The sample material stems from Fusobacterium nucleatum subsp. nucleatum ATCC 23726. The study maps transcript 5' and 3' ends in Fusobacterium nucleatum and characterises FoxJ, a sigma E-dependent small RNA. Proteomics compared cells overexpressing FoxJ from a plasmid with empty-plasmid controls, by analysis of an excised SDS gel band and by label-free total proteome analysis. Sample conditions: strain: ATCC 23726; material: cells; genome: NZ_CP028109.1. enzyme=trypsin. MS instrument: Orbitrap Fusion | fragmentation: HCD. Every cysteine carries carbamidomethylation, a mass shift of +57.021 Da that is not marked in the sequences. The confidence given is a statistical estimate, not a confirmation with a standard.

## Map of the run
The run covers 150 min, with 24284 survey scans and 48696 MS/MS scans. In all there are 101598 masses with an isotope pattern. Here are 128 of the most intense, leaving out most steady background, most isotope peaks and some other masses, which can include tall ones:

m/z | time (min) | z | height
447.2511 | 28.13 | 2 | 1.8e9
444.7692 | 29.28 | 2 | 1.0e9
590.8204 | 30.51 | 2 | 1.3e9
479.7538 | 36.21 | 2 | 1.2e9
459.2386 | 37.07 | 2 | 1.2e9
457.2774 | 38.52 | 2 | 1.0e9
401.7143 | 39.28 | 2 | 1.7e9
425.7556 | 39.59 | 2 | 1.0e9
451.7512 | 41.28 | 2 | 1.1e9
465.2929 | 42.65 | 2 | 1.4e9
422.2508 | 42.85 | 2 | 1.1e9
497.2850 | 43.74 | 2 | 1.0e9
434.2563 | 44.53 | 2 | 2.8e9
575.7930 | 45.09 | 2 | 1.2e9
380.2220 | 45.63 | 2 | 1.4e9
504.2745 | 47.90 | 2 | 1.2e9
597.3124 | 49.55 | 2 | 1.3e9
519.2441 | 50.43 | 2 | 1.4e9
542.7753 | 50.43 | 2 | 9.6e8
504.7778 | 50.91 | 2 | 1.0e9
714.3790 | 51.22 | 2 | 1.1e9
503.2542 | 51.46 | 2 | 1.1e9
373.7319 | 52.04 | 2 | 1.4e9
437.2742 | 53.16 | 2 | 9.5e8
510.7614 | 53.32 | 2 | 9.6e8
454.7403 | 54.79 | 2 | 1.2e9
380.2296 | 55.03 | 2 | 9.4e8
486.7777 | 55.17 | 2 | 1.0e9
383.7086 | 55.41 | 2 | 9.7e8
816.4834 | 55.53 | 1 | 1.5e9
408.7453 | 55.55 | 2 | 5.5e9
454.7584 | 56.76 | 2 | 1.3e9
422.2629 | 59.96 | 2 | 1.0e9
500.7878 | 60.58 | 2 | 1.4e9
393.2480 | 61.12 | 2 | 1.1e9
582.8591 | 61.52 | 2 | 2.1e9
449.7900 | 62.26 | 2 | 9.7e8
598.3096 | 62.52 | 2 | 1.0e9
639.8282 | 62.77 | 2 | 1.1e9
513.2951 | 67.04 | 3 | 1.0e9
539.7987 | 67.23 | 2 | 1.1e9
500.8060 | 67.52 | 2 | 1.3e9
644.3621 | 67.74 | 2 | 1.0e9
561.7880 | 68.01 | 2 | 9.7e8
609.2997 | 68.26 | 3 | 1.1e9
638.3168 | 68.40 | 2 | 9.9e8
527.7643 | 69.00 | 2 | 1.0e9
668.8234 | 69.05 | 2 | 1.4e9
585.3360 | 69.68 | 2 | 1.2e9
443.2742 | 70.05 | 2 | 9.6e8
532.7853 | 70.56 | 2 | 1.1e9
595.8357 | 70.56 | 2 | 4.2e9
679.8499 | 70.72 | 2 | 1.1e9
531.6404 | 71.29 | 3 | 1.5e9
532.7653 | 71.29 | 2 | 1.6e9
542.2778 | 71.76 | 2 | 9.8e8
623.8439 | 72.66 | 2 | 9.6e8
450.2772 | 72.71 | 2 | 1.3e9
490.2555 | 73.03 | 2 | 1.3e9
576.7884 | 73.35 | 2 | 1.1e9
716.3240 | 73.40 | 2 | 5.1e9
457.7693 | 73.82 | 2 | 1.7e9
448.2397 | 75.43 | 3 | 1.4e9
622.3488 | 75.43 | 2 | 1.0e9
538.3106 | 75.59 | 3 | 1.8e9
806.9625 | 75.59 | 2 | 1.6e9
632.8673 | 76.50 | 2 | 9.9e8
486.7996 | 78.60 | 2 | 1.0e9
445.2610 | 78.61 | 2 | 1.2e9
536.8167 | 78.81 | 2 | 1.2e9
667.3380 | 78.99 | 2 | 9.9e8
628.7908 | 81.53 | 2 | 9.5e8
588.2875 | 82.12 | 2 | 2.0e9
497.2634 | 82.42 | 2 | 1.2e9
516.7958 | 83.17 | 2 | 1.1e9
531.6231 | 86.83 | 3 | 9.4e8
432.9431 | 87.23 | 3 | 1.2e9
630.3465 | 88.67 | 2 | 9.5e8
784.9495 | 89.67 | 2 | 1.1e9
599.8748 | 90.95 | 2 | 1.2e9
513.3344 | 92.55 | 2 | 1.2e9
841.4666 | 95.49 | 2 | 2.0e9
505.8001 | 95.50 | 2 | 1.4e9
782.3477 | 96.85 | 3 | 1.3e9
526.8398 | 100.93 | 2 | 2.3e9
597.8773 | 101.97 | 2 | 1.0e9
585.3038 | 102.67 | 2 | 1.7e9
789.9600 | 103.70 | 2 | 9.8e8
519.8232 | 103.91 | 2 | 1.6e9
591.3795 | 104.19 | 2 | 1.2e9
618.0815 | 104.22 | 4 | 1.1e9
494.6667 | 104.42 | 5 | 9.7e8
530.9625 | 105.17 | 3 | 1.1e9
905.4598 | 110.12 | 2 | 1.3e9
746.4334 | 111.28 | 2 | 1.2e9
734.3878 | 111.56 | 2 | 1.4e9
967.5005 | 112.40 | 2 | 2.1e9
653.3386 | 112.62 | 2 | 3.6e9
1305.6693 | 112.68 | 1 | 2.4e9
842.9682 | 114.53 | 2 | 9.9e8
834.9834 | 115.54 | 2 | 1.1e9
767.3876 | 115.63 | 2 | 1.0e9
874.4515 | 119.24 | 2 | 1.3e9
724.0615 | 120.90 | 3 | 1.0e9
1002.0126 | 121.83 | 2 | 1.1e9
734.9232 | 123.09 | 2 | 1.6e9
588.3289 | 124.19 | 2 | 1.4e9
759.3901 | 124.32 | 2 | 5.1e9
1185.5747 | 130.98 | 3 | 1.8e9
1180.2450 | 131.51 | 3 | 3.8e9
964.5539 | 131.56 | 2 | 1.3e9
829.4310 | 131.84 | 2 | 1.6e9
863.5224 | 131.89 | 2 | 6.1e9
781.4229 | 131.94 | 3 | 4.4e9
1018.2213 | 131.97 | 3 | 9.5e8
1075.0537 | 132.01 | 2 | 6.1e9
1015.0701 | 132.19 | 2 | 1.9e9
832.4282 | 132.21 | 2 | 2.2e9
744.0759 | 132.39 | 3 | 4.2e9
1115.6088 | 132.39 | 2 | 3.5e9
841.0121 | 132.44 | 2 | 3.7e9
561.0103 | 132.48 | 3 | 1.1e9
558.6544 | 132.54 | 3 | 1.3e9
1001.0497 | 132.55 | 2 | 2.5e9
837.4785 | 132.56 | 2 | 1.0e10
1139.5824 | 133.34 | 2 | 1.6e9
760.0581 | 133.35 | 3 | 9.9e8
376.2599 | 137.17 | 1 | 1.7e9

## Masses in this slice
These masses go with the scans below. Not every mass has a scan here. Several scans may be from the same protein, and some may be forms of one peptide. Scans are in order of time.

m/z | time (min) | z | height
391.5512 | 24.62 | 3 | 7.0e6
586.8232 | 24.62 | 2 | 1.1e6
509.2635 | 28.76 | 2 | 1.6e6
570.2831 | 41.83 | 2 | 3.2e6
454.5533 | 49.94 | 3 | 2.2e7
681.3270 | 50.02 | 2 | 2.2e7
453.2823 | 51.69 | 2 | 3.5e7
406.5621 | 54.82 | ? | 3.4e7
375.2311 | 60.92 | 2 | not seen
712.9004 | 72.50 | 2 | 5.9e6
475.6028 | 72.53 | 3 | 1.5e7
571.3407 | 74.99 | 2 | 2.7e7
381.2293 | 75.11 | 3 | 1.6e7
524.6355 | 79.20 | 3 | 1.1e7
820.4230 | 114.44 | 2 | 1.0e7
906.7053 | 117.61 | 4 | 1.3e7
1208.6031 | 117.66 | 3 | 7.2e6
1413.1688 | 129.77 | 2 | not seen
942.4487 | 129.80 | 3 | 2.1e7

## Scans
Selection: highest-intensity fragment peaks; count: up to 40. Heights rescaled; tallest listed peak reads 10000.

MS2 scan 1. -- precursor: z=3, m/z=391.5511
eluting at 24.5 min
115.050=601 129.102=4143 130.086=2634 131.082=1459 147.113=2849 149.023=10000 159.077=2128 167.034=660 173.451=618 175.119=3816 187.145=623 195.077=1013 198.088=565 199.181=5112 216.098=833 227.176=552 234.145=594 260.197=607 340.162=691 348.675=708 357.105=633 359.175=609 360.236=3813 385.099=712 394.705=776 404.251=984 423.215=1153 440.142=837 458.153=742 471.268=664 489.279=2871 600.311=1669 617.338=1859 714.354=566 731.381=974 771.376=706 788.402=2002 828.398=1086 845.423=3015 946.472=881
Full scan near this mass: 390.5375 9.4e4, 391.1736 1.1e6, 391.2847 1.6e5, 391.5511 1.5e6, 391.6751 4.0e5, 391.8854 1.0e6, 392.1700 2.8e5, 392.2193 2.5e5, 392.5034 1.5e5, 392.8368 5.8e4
Interpreted peaks: 115.050 int GG, 131.082 int TG-CO, 159.077 int TG, 175.119 y1, 198.088 int TGG-H2O, 199.181 a2, 216.098 int TGG, 227.176 b2, 360.236 y3, 394.705 y7++, 423.215 y8++, 471.268 y4-H2O, 489.279 y4, 600.311 y5-NH3, 617.338 y5, 714.354 y6-NH3, 731.381 y6, 771.376 y7-NH3, 788.402 y7, 828.398 y8-NH3, 845.423 y8, 946.472 y9
First choice: IITGGNQEGKR
Match confidence: 99%
Next best: none in contention

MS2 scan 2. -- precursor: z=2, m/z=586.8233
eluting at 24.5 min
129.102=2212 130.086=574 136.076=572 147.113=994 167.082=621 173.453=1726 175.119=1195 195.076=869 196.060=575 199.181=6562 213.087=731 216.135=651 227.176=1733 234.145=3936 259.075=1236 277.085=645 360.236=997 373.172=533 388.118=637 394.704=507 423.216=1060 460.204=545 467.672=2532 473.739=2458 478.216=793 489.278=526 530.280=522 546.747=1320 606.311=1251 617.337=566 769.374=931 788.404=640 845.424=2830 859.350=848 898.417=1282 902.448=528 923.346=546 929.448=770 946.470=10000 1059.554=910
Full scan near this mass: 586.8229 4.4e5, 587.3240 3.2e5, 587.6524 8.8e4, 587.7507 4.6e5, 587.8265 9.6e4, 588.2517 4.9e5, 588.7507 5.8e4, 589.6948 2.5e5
The same neutral mass as scan 1, in a different charge state and at about the same time. The peaks in common include that scan's y3, y4, y5, y7, y7++, y8, y8++ and y9.
Interpreted peaks: 175.119 y1, 199.181 a2, 227.176 b2, 360.236 y3, 394.704 y7++, 423.216 y8++, 473.739 y9++, 489.278 y4, 530.280 y10++, 617.337 y5, 788.404 y7, 845.424 y8, 929.448 y9-NH3, 946.470 y9, 1059.554 y10
First choice: IITGGNQEGKR
Match confidence: 99%
Next best: none in contention
Looks chimeric with: EM[+15.9949]EYKEDSK (2+, m/z 587.75): 147.113 y1, 234.145 y2, 277.085 b2, 478.216 y4, 606.311 y5, 769.374 y6, 898.417 y7

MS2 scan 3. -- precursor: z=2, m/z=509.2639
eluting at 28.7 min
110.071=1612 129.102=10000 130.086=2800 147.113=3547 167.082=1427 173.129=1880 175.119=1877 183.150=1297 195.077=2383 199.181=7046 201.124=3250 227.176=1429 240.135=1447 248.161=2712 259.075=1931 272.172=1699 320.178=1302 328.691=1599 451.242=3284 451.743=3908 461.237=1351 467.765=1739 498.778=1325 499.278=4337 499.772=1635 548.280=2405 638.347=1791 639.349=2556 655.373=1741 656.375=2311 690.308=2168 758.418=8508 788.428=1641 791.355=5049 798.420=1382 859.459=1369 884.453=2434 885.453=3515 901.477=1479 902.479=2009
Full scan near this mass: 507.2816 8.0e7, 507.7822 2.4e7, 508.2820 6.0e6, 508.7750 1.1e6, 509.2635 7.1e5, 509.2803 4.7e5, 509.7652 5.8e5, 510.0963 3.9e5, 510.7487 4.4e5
Relative to scan 1, the neutral mass is about 155.12 Da lighter. The peaks in common include scan 1's b2. Shifted by that mass: that scan's y8 to 690.308 (y7 here), y9 to 791.355 (y8 here).
Interpreted peaks: 129.102 y1-H2O, 130.086 y1-NH3, 147.113 y1, 199.181 a2, 227.176 b2, 461.237 y4, 690.308 y7, 791.355 y8
First choice: IITGGN[+0.9840]QEGK
Match confidence: 75%
Next best: none in contention

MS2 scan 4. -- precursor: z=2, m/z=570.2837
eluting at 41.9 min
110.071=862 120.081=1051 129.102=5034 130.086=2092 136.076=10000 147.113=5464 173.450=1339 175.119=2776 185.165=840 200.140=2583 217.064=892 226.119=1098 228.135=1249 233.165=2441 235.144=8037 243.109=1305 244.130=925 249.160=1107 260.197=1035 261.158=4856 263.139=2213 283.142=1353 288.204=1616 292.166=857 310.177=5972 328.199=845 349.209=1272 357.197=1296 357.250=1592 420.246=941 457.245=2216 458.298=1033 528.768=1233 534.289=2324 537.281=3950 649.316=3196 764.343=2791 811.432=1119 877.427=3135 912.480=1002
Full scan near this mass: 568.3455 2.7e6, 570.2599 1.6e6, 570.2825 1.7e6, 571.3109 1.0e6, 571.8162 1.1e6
Interpreted peaks: 129.102 y1-H2O, 130.086 y1-NH3, 136.076 Y immonium, 147.113 y1, 235.144 a2, 263.139 b2, 349.209 y3, 420.246 y4, 534.289 y5, 649.316 y6, 764.343 y7, 877.427 y8
First choice: VYLDN[+0.9840]NATTK
Match confidence: 95%
Next best: none in contention

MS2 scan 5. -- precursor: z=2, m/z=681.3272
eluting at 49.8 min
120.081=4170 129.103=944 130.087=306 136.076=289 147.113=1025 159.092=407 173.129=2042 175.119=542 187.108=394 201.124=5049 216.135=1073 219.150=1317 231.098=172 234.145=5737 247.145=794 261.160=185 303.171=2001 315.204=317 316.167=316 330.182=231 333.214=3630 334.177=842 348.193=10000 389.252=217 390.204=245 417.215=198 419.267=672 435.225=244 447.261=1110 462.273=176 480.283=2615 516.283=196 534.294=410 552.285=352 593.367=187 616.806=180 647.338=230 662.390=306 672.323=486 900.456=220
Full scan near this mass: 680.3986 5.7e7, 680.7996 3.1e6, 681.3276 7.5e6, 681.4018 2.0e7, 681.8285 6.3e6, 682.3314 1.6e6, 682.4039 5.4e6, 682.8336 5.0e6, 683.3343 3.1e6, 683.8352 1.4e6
Interpreted peaks: 159.092 W immonium, 175.119 y1, 231.098 a2, 389.252 y3, 552.285 y8++, 616.806 y9++, 647.338 y5, 672.323 precursor-H2O++, 900.456 y7-NH3
First choice: EEWNREETLR
Match confidence: 90%
Next best: none in contention

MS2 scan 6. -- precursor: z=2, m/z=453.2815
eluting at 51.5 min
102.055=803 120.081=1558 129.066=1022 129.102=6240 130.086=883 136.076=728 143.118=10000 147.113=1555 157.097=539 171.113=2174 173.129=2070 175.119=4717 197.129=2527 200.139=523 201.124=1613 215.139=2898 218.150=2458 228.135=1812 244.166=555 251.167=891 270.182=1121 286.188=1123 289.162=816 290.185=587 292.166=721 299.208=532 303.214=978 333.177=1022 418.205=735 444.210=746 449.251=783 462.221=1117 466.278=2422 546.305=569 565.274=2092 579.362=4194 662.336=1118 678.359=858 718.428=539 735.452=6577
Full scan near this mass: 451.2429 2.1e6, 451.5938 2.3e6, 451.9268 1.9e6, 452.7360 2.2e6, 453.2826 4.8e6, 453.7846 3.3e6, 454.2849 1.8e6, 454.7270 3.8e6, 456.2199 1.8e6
Interpreted peaks: 129.102 int GV-CO, 136.076 Y immonium, 143.118 a2, 157.097 int GV, 171.113 b2, 175.119 y1, 200.139 a3, 228.135 b3, 270.182 int IGV, 286.188 y2-NH3, 290.185 y4++, 292.166 int YK, 303.214 y2, 449.251 y3-NH3, 466.278 y3, 579.362 y4, 718.428 y6-NH3, 735.452 y6
First choice: GIGVLYKR
Match confidence: 99%
Next best: none in contention

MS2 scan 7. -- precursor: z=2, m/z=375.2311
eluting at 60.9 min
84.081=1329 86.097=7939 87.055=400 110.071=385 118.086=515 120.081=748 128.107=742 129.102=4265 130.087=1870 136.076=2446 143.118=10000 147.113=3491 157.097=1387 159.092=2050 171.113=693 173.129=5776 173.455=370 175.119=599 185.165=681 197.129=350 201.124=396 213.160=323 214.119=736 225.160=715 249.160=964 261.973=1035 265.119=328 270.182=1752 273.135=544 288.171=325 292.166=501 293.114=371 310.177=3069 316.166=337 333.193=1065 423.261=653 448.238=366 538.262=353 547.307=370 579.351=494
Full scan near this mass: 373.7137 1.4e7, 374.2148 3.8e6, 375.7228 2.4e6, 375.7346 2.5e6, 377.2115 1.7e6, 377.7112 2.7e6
Compared with scan 6, the neutral mass is about 156.10 Da lighter. Shared peaks include scan 6's b2. Moved by the same mass: that scan's y2 to 147.113 (y1 here), y3 to 310.177 (y2 here), y4 to 423.261 (y3 here), y6 to 579.351 (y5 here).
Interpreted peaks: 84.081 K-NH3 immonium, 86.097 L/I immonium, 129.102 y1-H2O, 130.087 y1-NH3, 136.076 Y immonium, 143.118 a2, 147.113 y1, 157.097 int GV, 171.113 b2, 185.165 int VL-CO, 213.160 int VL, 270.182 int IGV, 292.166 y2-H2O, 310.177 y2, 423.261 y3, 579.351 y5
First choice: GIGVLYK
Match confidence: 95%
Next best: none in contention

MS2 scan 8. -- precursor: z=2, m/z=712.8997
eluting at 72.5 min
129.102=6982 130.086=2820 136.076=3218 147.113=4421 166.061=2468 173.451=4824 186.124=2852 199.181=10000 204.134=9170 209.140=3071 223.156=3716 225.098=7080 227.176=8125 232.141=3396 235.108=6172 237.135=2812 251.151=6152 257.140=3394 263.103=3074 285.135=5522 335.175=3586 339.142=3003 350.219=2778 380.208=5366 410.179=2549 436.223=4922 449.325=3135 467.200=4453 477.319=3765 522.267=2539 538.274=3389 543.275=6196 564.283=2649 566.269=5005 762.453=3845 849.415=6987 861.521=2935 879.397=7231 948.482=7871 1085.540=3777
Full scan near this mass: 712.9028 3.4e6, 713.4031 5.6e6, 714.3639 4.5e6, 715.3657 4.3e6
Interpreted peaks: 129.102 y1-H2O, 130.086 y1-NH3, 147.113 y1, 186.124 y2-H2O, 199.181 a2, 204.134 y2, 209.140 int HV-CO, 223.156 int LH-CO, 227.176 b2, 237.135 int HV, 251.151 int LH, 335.175 y3, 350.219 int LHV, 436.223 y4, 449.325 a4, 477.319 b4, 543.275 y10++, 564.283 y5, 762.453 b7, 849.415 y8, 861.521 b8, 948.482 y9, 1085.540 y10
First choice: IILHVDAVQTMGK
Match confidence: 99%
Next best: none in contention

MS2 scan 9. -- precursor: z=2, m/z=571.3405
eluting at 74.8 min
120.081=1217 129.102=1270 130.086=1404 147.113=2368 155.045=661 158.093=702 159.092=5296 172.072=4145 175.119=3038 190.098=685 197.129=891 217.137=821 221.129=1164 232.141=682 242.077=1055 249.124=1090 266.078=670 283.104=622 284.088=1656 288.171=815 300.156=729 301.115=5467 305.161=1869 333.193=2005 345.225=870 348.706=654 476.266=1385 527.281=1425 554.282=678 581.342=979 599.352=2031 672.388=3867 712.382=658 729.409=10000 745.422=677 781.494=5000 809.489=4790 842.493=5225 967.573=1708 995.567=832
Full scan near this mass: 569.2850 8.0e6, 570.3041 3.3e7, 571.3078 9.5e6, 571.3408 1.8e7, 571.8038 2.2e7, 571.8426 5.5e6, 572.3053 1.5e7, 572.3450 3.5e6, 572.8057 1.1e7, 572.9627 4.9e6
Interpreted peaks: 129.102 y1-H2O, 130.086 y1-NH3, 147.113 y1, 159.092 W immonium, 333.193 y2, 348.706 b6++, 581.342 b5-H2O, 599.352 b5, 781.494 a7, 809.489 b7, 967.573 a8, 995.567 b8
First choice: LRELSPLWK
Match confidence: 99%
Next best: none in contention
Looks chimeric with: NGEIGPVMLGR (2+, m/z 571.80): 172.072 b2, 175.119 y1, 232.141 y2, 301.115 b3, 345.225 y3, 476.266 y4, 672.388 y6, 729.409 y7, 842.493 y8

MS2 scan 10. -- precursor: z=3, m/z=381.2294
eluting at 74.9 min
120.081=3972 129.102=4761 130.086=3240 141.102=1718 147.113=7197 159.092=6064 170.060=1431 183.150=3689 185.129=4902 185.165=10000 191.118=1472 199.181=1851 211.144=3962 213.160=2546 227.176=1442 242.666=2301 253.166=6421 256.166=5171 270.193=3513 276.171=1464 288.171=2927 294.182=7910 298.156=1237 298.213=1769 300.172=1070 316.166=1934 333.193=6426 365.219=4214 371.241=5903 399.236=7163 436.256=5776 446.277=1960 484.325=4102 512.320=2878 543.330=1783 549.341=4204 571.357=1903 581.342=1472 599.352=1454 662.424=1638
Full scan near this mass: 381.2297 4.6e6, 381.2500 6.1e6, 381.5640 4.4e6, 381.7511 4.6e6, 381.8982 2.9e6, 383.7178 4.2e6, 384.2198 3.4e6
The same neutral mass as scan 9, at another charge and at about the same time. Shared peaks include that scan's b5, y1 and y2.
Interpreted peaks: 129.102 y1-H2O, 130.086 y1-NH3, 147.113 y1, 159.092 W immonium, 183.150 int PL-CO, 191.118 b3-H2O++, 211.144 int PL, 253.166 b2-NH3, 270.193 b2, 300.172 int LW, 316.166 y2-NH3, 333.193 y2, 371.241 a3, 399.236 b3, 446.277 y3, 484.325 a4, 512.320 b4, 543.330 y4, 571.357 a5, 581.342 b5-H2O, 599.352 b5
First choice: LRELSPLWK
Match confidence: 99%
Next best: none in contention
Looks chimeric with: VLIAAFK (2+, m/z 381.25): 213.160 b2, 294.182 y2, 365.219 y3, 436.256 y4, 549.341 y5, 662.424 y6

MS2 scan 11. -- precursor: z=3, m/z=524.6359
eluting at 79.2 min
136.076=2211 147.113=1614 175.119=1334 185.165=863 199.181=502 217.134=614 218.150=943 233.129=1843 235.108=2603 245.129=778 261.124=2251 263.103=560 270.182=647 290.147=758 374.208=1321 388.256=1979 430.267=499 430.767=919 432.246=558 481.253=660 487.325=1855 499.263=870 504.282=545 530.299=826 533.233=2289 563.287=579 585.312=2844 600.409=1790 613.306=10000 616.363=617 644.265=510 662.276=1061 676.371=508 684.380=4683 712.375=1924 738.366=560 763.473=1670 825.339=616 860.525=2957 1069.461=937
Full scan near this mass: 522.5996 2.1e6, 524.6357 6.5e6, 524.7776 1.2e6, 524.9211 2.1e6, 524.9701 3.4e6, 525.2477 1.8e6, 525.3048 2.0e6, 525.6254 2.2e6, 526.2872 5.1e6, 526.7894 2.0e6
Interpreted peaks: 136.076 Y immonium, 147.113 y1, 218.150 y2, 233.129 int PY-CO, 261.124 int PY, 270.182 int IVG, 374.208 int PYI, 388.256 y4, 430.767 y8++, 481.253 b5-H2O, 487.325 y5, 499.263 b5, 530.299 int PYIVG, 585.312 a6, 600.409 y6, 613.306 b6, 684.380 a7, 712.375 b7, 763.473 y7, 860.525 y8
First choice: RPGTSNVPYIVGLAK
Match confidence: 99%
Next best: none in contention

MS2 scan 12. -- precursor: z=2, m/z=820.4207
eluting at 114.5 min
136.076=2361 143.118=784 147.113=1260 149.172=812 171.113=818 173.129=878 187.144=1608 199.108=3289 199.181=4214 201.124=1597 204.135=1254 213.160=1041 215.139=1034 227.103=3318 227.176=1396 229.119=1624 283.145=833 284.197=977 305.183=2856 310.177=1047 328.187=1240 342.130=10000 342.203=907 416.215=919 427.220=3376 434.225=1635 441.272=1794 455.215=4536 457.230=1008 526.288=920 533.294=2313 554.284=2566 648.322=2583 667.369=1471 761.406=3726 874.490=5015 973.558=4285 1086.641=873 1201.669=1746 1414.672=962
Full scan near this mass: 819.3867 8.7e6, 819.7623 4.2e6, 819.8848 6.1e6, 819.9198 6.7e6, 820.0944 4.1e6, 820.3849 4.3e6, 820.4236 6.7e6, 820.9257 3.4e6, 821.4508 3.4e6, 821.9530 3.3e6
Interpreted peaks: no assignments
First choice: none found

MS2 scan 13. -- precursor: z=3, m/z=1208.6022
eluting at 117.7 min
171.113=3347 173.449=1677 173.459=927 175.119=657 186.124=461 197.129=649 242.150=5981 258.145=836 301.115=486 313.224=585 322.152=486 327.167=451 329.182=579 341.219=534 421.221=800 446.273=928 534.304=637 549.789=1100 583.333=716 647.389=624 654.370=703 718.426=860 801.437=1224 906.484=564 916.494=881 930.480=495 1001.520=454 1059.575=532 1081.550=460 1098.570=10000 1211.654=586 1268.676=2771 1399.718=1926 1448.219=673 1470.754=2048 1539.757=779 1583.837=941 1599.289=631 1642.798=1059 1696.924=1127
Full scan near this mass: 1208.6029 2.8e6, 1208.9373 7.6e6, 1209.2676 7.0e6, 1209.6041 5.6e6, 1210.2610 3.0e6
Interpreted peaks: 171.113 b2, 175.119 y1, 186.124 y3-H2O++, 242.150 b3, 258.145 int AVS, 313.224 a4, 322.152 int PSH, 329.182 int SLQ, 341.219 b4, 421.221 int PSHV, 446.273 y4, 534.304 int PSHVL, 549.789 y10++, 583.333 y5, 647.389 int PSHVLL, 654.370 y6, 801.437 y7, 930.480 y8, 1001.520 y9, 1081.550 y10-NH3, 1098.570 y10, 1211.654 y11, 1268.676 y12, 1399.718 y13, 1470.754 y14, 1583.837 y15, 1696.924 y16
First choice: GIAVSSGSACSSDSLQPSHVLLAMGIPAEFAHGTLR
Match confidence: 90%
Next best: none in contention

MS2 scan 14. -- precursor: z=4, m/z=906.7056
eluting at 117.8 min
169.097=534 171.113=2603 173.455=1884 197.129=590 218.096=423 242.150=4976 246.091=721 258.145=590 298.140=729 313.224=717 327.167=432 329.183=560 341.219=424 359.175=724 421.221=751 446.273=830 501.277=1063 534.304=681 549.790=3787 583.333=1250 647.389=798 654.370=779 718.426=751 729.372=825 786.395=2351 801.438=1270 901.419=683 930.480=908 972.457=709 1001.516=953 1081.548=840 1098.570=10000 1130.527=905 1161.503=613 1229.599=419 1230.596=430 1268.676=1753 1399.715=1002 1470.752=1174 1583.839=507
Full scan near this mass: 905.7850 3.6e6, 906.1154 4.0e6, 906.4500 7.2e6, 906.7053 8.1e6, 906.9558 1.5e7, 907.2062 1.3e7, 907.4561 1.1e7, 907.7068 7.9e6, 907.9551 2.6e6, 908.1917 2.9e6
The same neutral mass as scan 13, at another charge and at about the same time. The peaks in common include scan 13's y8, y9, y10, y10++, y12, y13, y14 and y15.
Interpreted peaks: 169.097 int PA, 171.113 b2, 242.150 b3, 258.145 int AVS, 298.140 int PAE, 313.224 a4, 329.183 int SLQ, 341.219 b4, 421.221 int PSHV, 446.273 y4, 534.304 int PSHVL, 549.790 y10++, 583.333 y5, 647.389 int PSHVLL, 654.370 y6, 801.438 y7, 930.480 y8, 1001.516 y9, 1081.548 y10-NH3, 1098.570 y10, 1268.676 y12, 1399.715 y13, 1470.752 y14, 1583.839 y15
First choice: GIAVSSGSACSSDSLQPSHVLLAMGIPAEFAHGTLR
Match confidence: 90%
Next best: none in contention

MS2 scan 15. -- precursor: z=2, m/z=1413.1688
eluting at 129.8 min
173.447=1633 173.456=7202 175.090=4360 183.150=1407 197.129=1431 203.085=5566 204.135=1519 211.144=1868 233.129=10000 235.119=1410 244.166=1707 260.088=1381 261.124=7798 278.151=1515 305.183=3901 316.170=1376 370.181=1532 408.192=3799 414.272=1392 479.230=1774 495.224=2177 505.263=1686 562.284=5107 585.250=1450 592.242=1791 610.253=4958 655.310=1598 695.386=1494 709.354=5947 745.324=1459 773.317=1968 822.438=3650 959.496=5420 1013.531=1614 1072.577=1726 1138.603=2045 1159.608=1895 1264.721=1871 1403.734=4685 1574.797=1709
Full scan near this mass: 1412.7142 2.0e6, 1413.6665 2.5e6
Interpreted peaks: 175.090 a2, 183.150 int LP-CO, 203.085 b2, 204.135 y2, 211.144 int LP, 233.129 int PY-CO, 261.124 int PY, 305.183 y3, 316.170 b3, 408.192 int PYF, 495.224 int PYFS, 505.263 y5, 562.284 y6, 610.253 int PYFSD, 695.386 int PFSLHL, 709.354 y7, 773.317 int PYFSDY, 822.438 y8, 959.496 y9, 1072.577 y10, 1159.608 y11, 1403.734 y13, 1574.797 y15
First choice: AMLPYFSDYYGNPFSLHLFGAETGK
Match confidence: 99%
Next best: none in contention

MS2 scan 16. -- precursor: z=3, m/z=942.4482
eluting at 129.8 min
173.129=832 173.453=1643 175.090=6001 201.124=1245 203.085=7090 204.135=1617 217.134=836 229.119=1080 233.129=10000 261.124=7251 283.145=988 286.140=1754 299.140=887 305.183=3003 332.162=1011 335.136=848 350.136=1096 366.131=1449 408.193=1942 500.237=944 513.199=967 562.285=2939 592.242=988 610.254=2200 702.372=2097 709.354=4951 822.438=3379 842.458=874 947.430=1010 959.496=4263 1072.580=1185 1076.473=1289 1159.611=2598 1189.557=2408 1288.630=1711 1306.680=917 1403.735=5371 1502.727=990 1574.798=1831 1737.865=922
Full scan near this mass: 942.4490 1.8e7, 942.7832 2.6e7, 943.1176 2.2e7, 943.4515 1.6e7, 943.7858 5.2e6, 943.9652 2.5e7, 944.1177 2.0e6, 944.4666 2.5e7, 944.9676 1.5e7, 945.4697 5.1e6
The same neutral mass as scan 15, in a different charge state and at about the same time. Shared peaks include scan 15's y6, y7, y8, y9, y10, y11, y13 and y15.
Interpreted peaks: 173.129 int SL-CO, 175.090 a2, 201.124 int SL, 203.085 b2, 204.135 y2, 233.129 int PY-CO, 261.124 int PY, 305.183 y3, 332.162 int PFS, 335.136 int YGN, 350.136 int FSD, 366.131 int SDY, 408.193 int PYF, 513.199 int YFSD, 562.285 y6, 610.254 int PYFSD, 702.372 y13++, 709.354 y7, 822.438 y8, 959.496 y9, 1072.580 y10, 1159.611 y11, 1306.680 y12, 1403.735 y13, 1574.798 y15, 1737.865 y16
First choice: AMLPYFSDYYGNPFSLHLFGAETGK
Match confidence: 99%
Next best: none in contention

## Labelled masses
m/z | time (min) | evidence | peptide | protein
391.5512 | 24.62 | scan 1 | IITGGNQEGKR | nifS
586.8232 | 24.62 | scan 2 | IITGGNQEGKR | nifS
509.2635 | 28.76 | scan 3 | IITGGN[+0.9840]QEGK (uncertain) | nifS, if the peptide is right
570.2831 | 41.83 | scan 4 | VYLDN[+0.9840]NATTK | nifS
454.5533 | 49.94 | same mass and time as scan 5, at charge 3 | EEWNREETLR | nifS
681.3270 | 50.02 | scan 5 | EEWNREETLR | nifS
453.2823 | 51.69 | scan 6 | GIGVLYKR | nifS
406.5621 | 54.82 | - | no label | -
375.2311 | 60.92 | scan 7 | GIGVLYK | nifS
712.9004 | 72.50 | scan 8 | IILHVDAVQTMGK | nifS
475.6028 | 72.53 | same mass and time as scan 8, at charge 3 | IILHVDAVQTMGK | nifS
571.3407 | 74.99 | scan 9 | LRELSPLWK | nifS
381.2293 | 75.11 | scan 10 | LRELSPLWK | nifS
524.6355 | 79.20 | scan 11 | RPGTSNVPYIVGLAK | nifS
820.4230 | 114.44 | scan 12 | no label | -
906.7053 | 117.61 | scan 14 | GIAVSSGSACSSDSLQPSHVLLAMGIPAEFAHGTLR | nifS
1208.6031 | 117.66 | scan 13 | GIAVSSGSACSSDSLQPSHVLLAMGIPAEFAHGTLR | nifS
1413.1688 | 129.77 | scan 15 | AMLPYFSDYYGNPFSLHLFGAETGK | nifS
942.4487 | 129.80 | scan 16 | AMLPYFSDYYGNPFSLHLFGAETGK | nifS

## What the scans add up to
- Scans 1, 2, 4, 5, 6, 7, 8, 9, 10, 11, 13, 14, 15 and 16: 10 peptides of Cysteine desulfurase (nifS, D5RE20). These scans cover residues 3-12, 20-44, 170-182, 207-214, 222-247, 258-267, 315-350 and 376-384 of its 397 residues. Scan 3 may belong here too.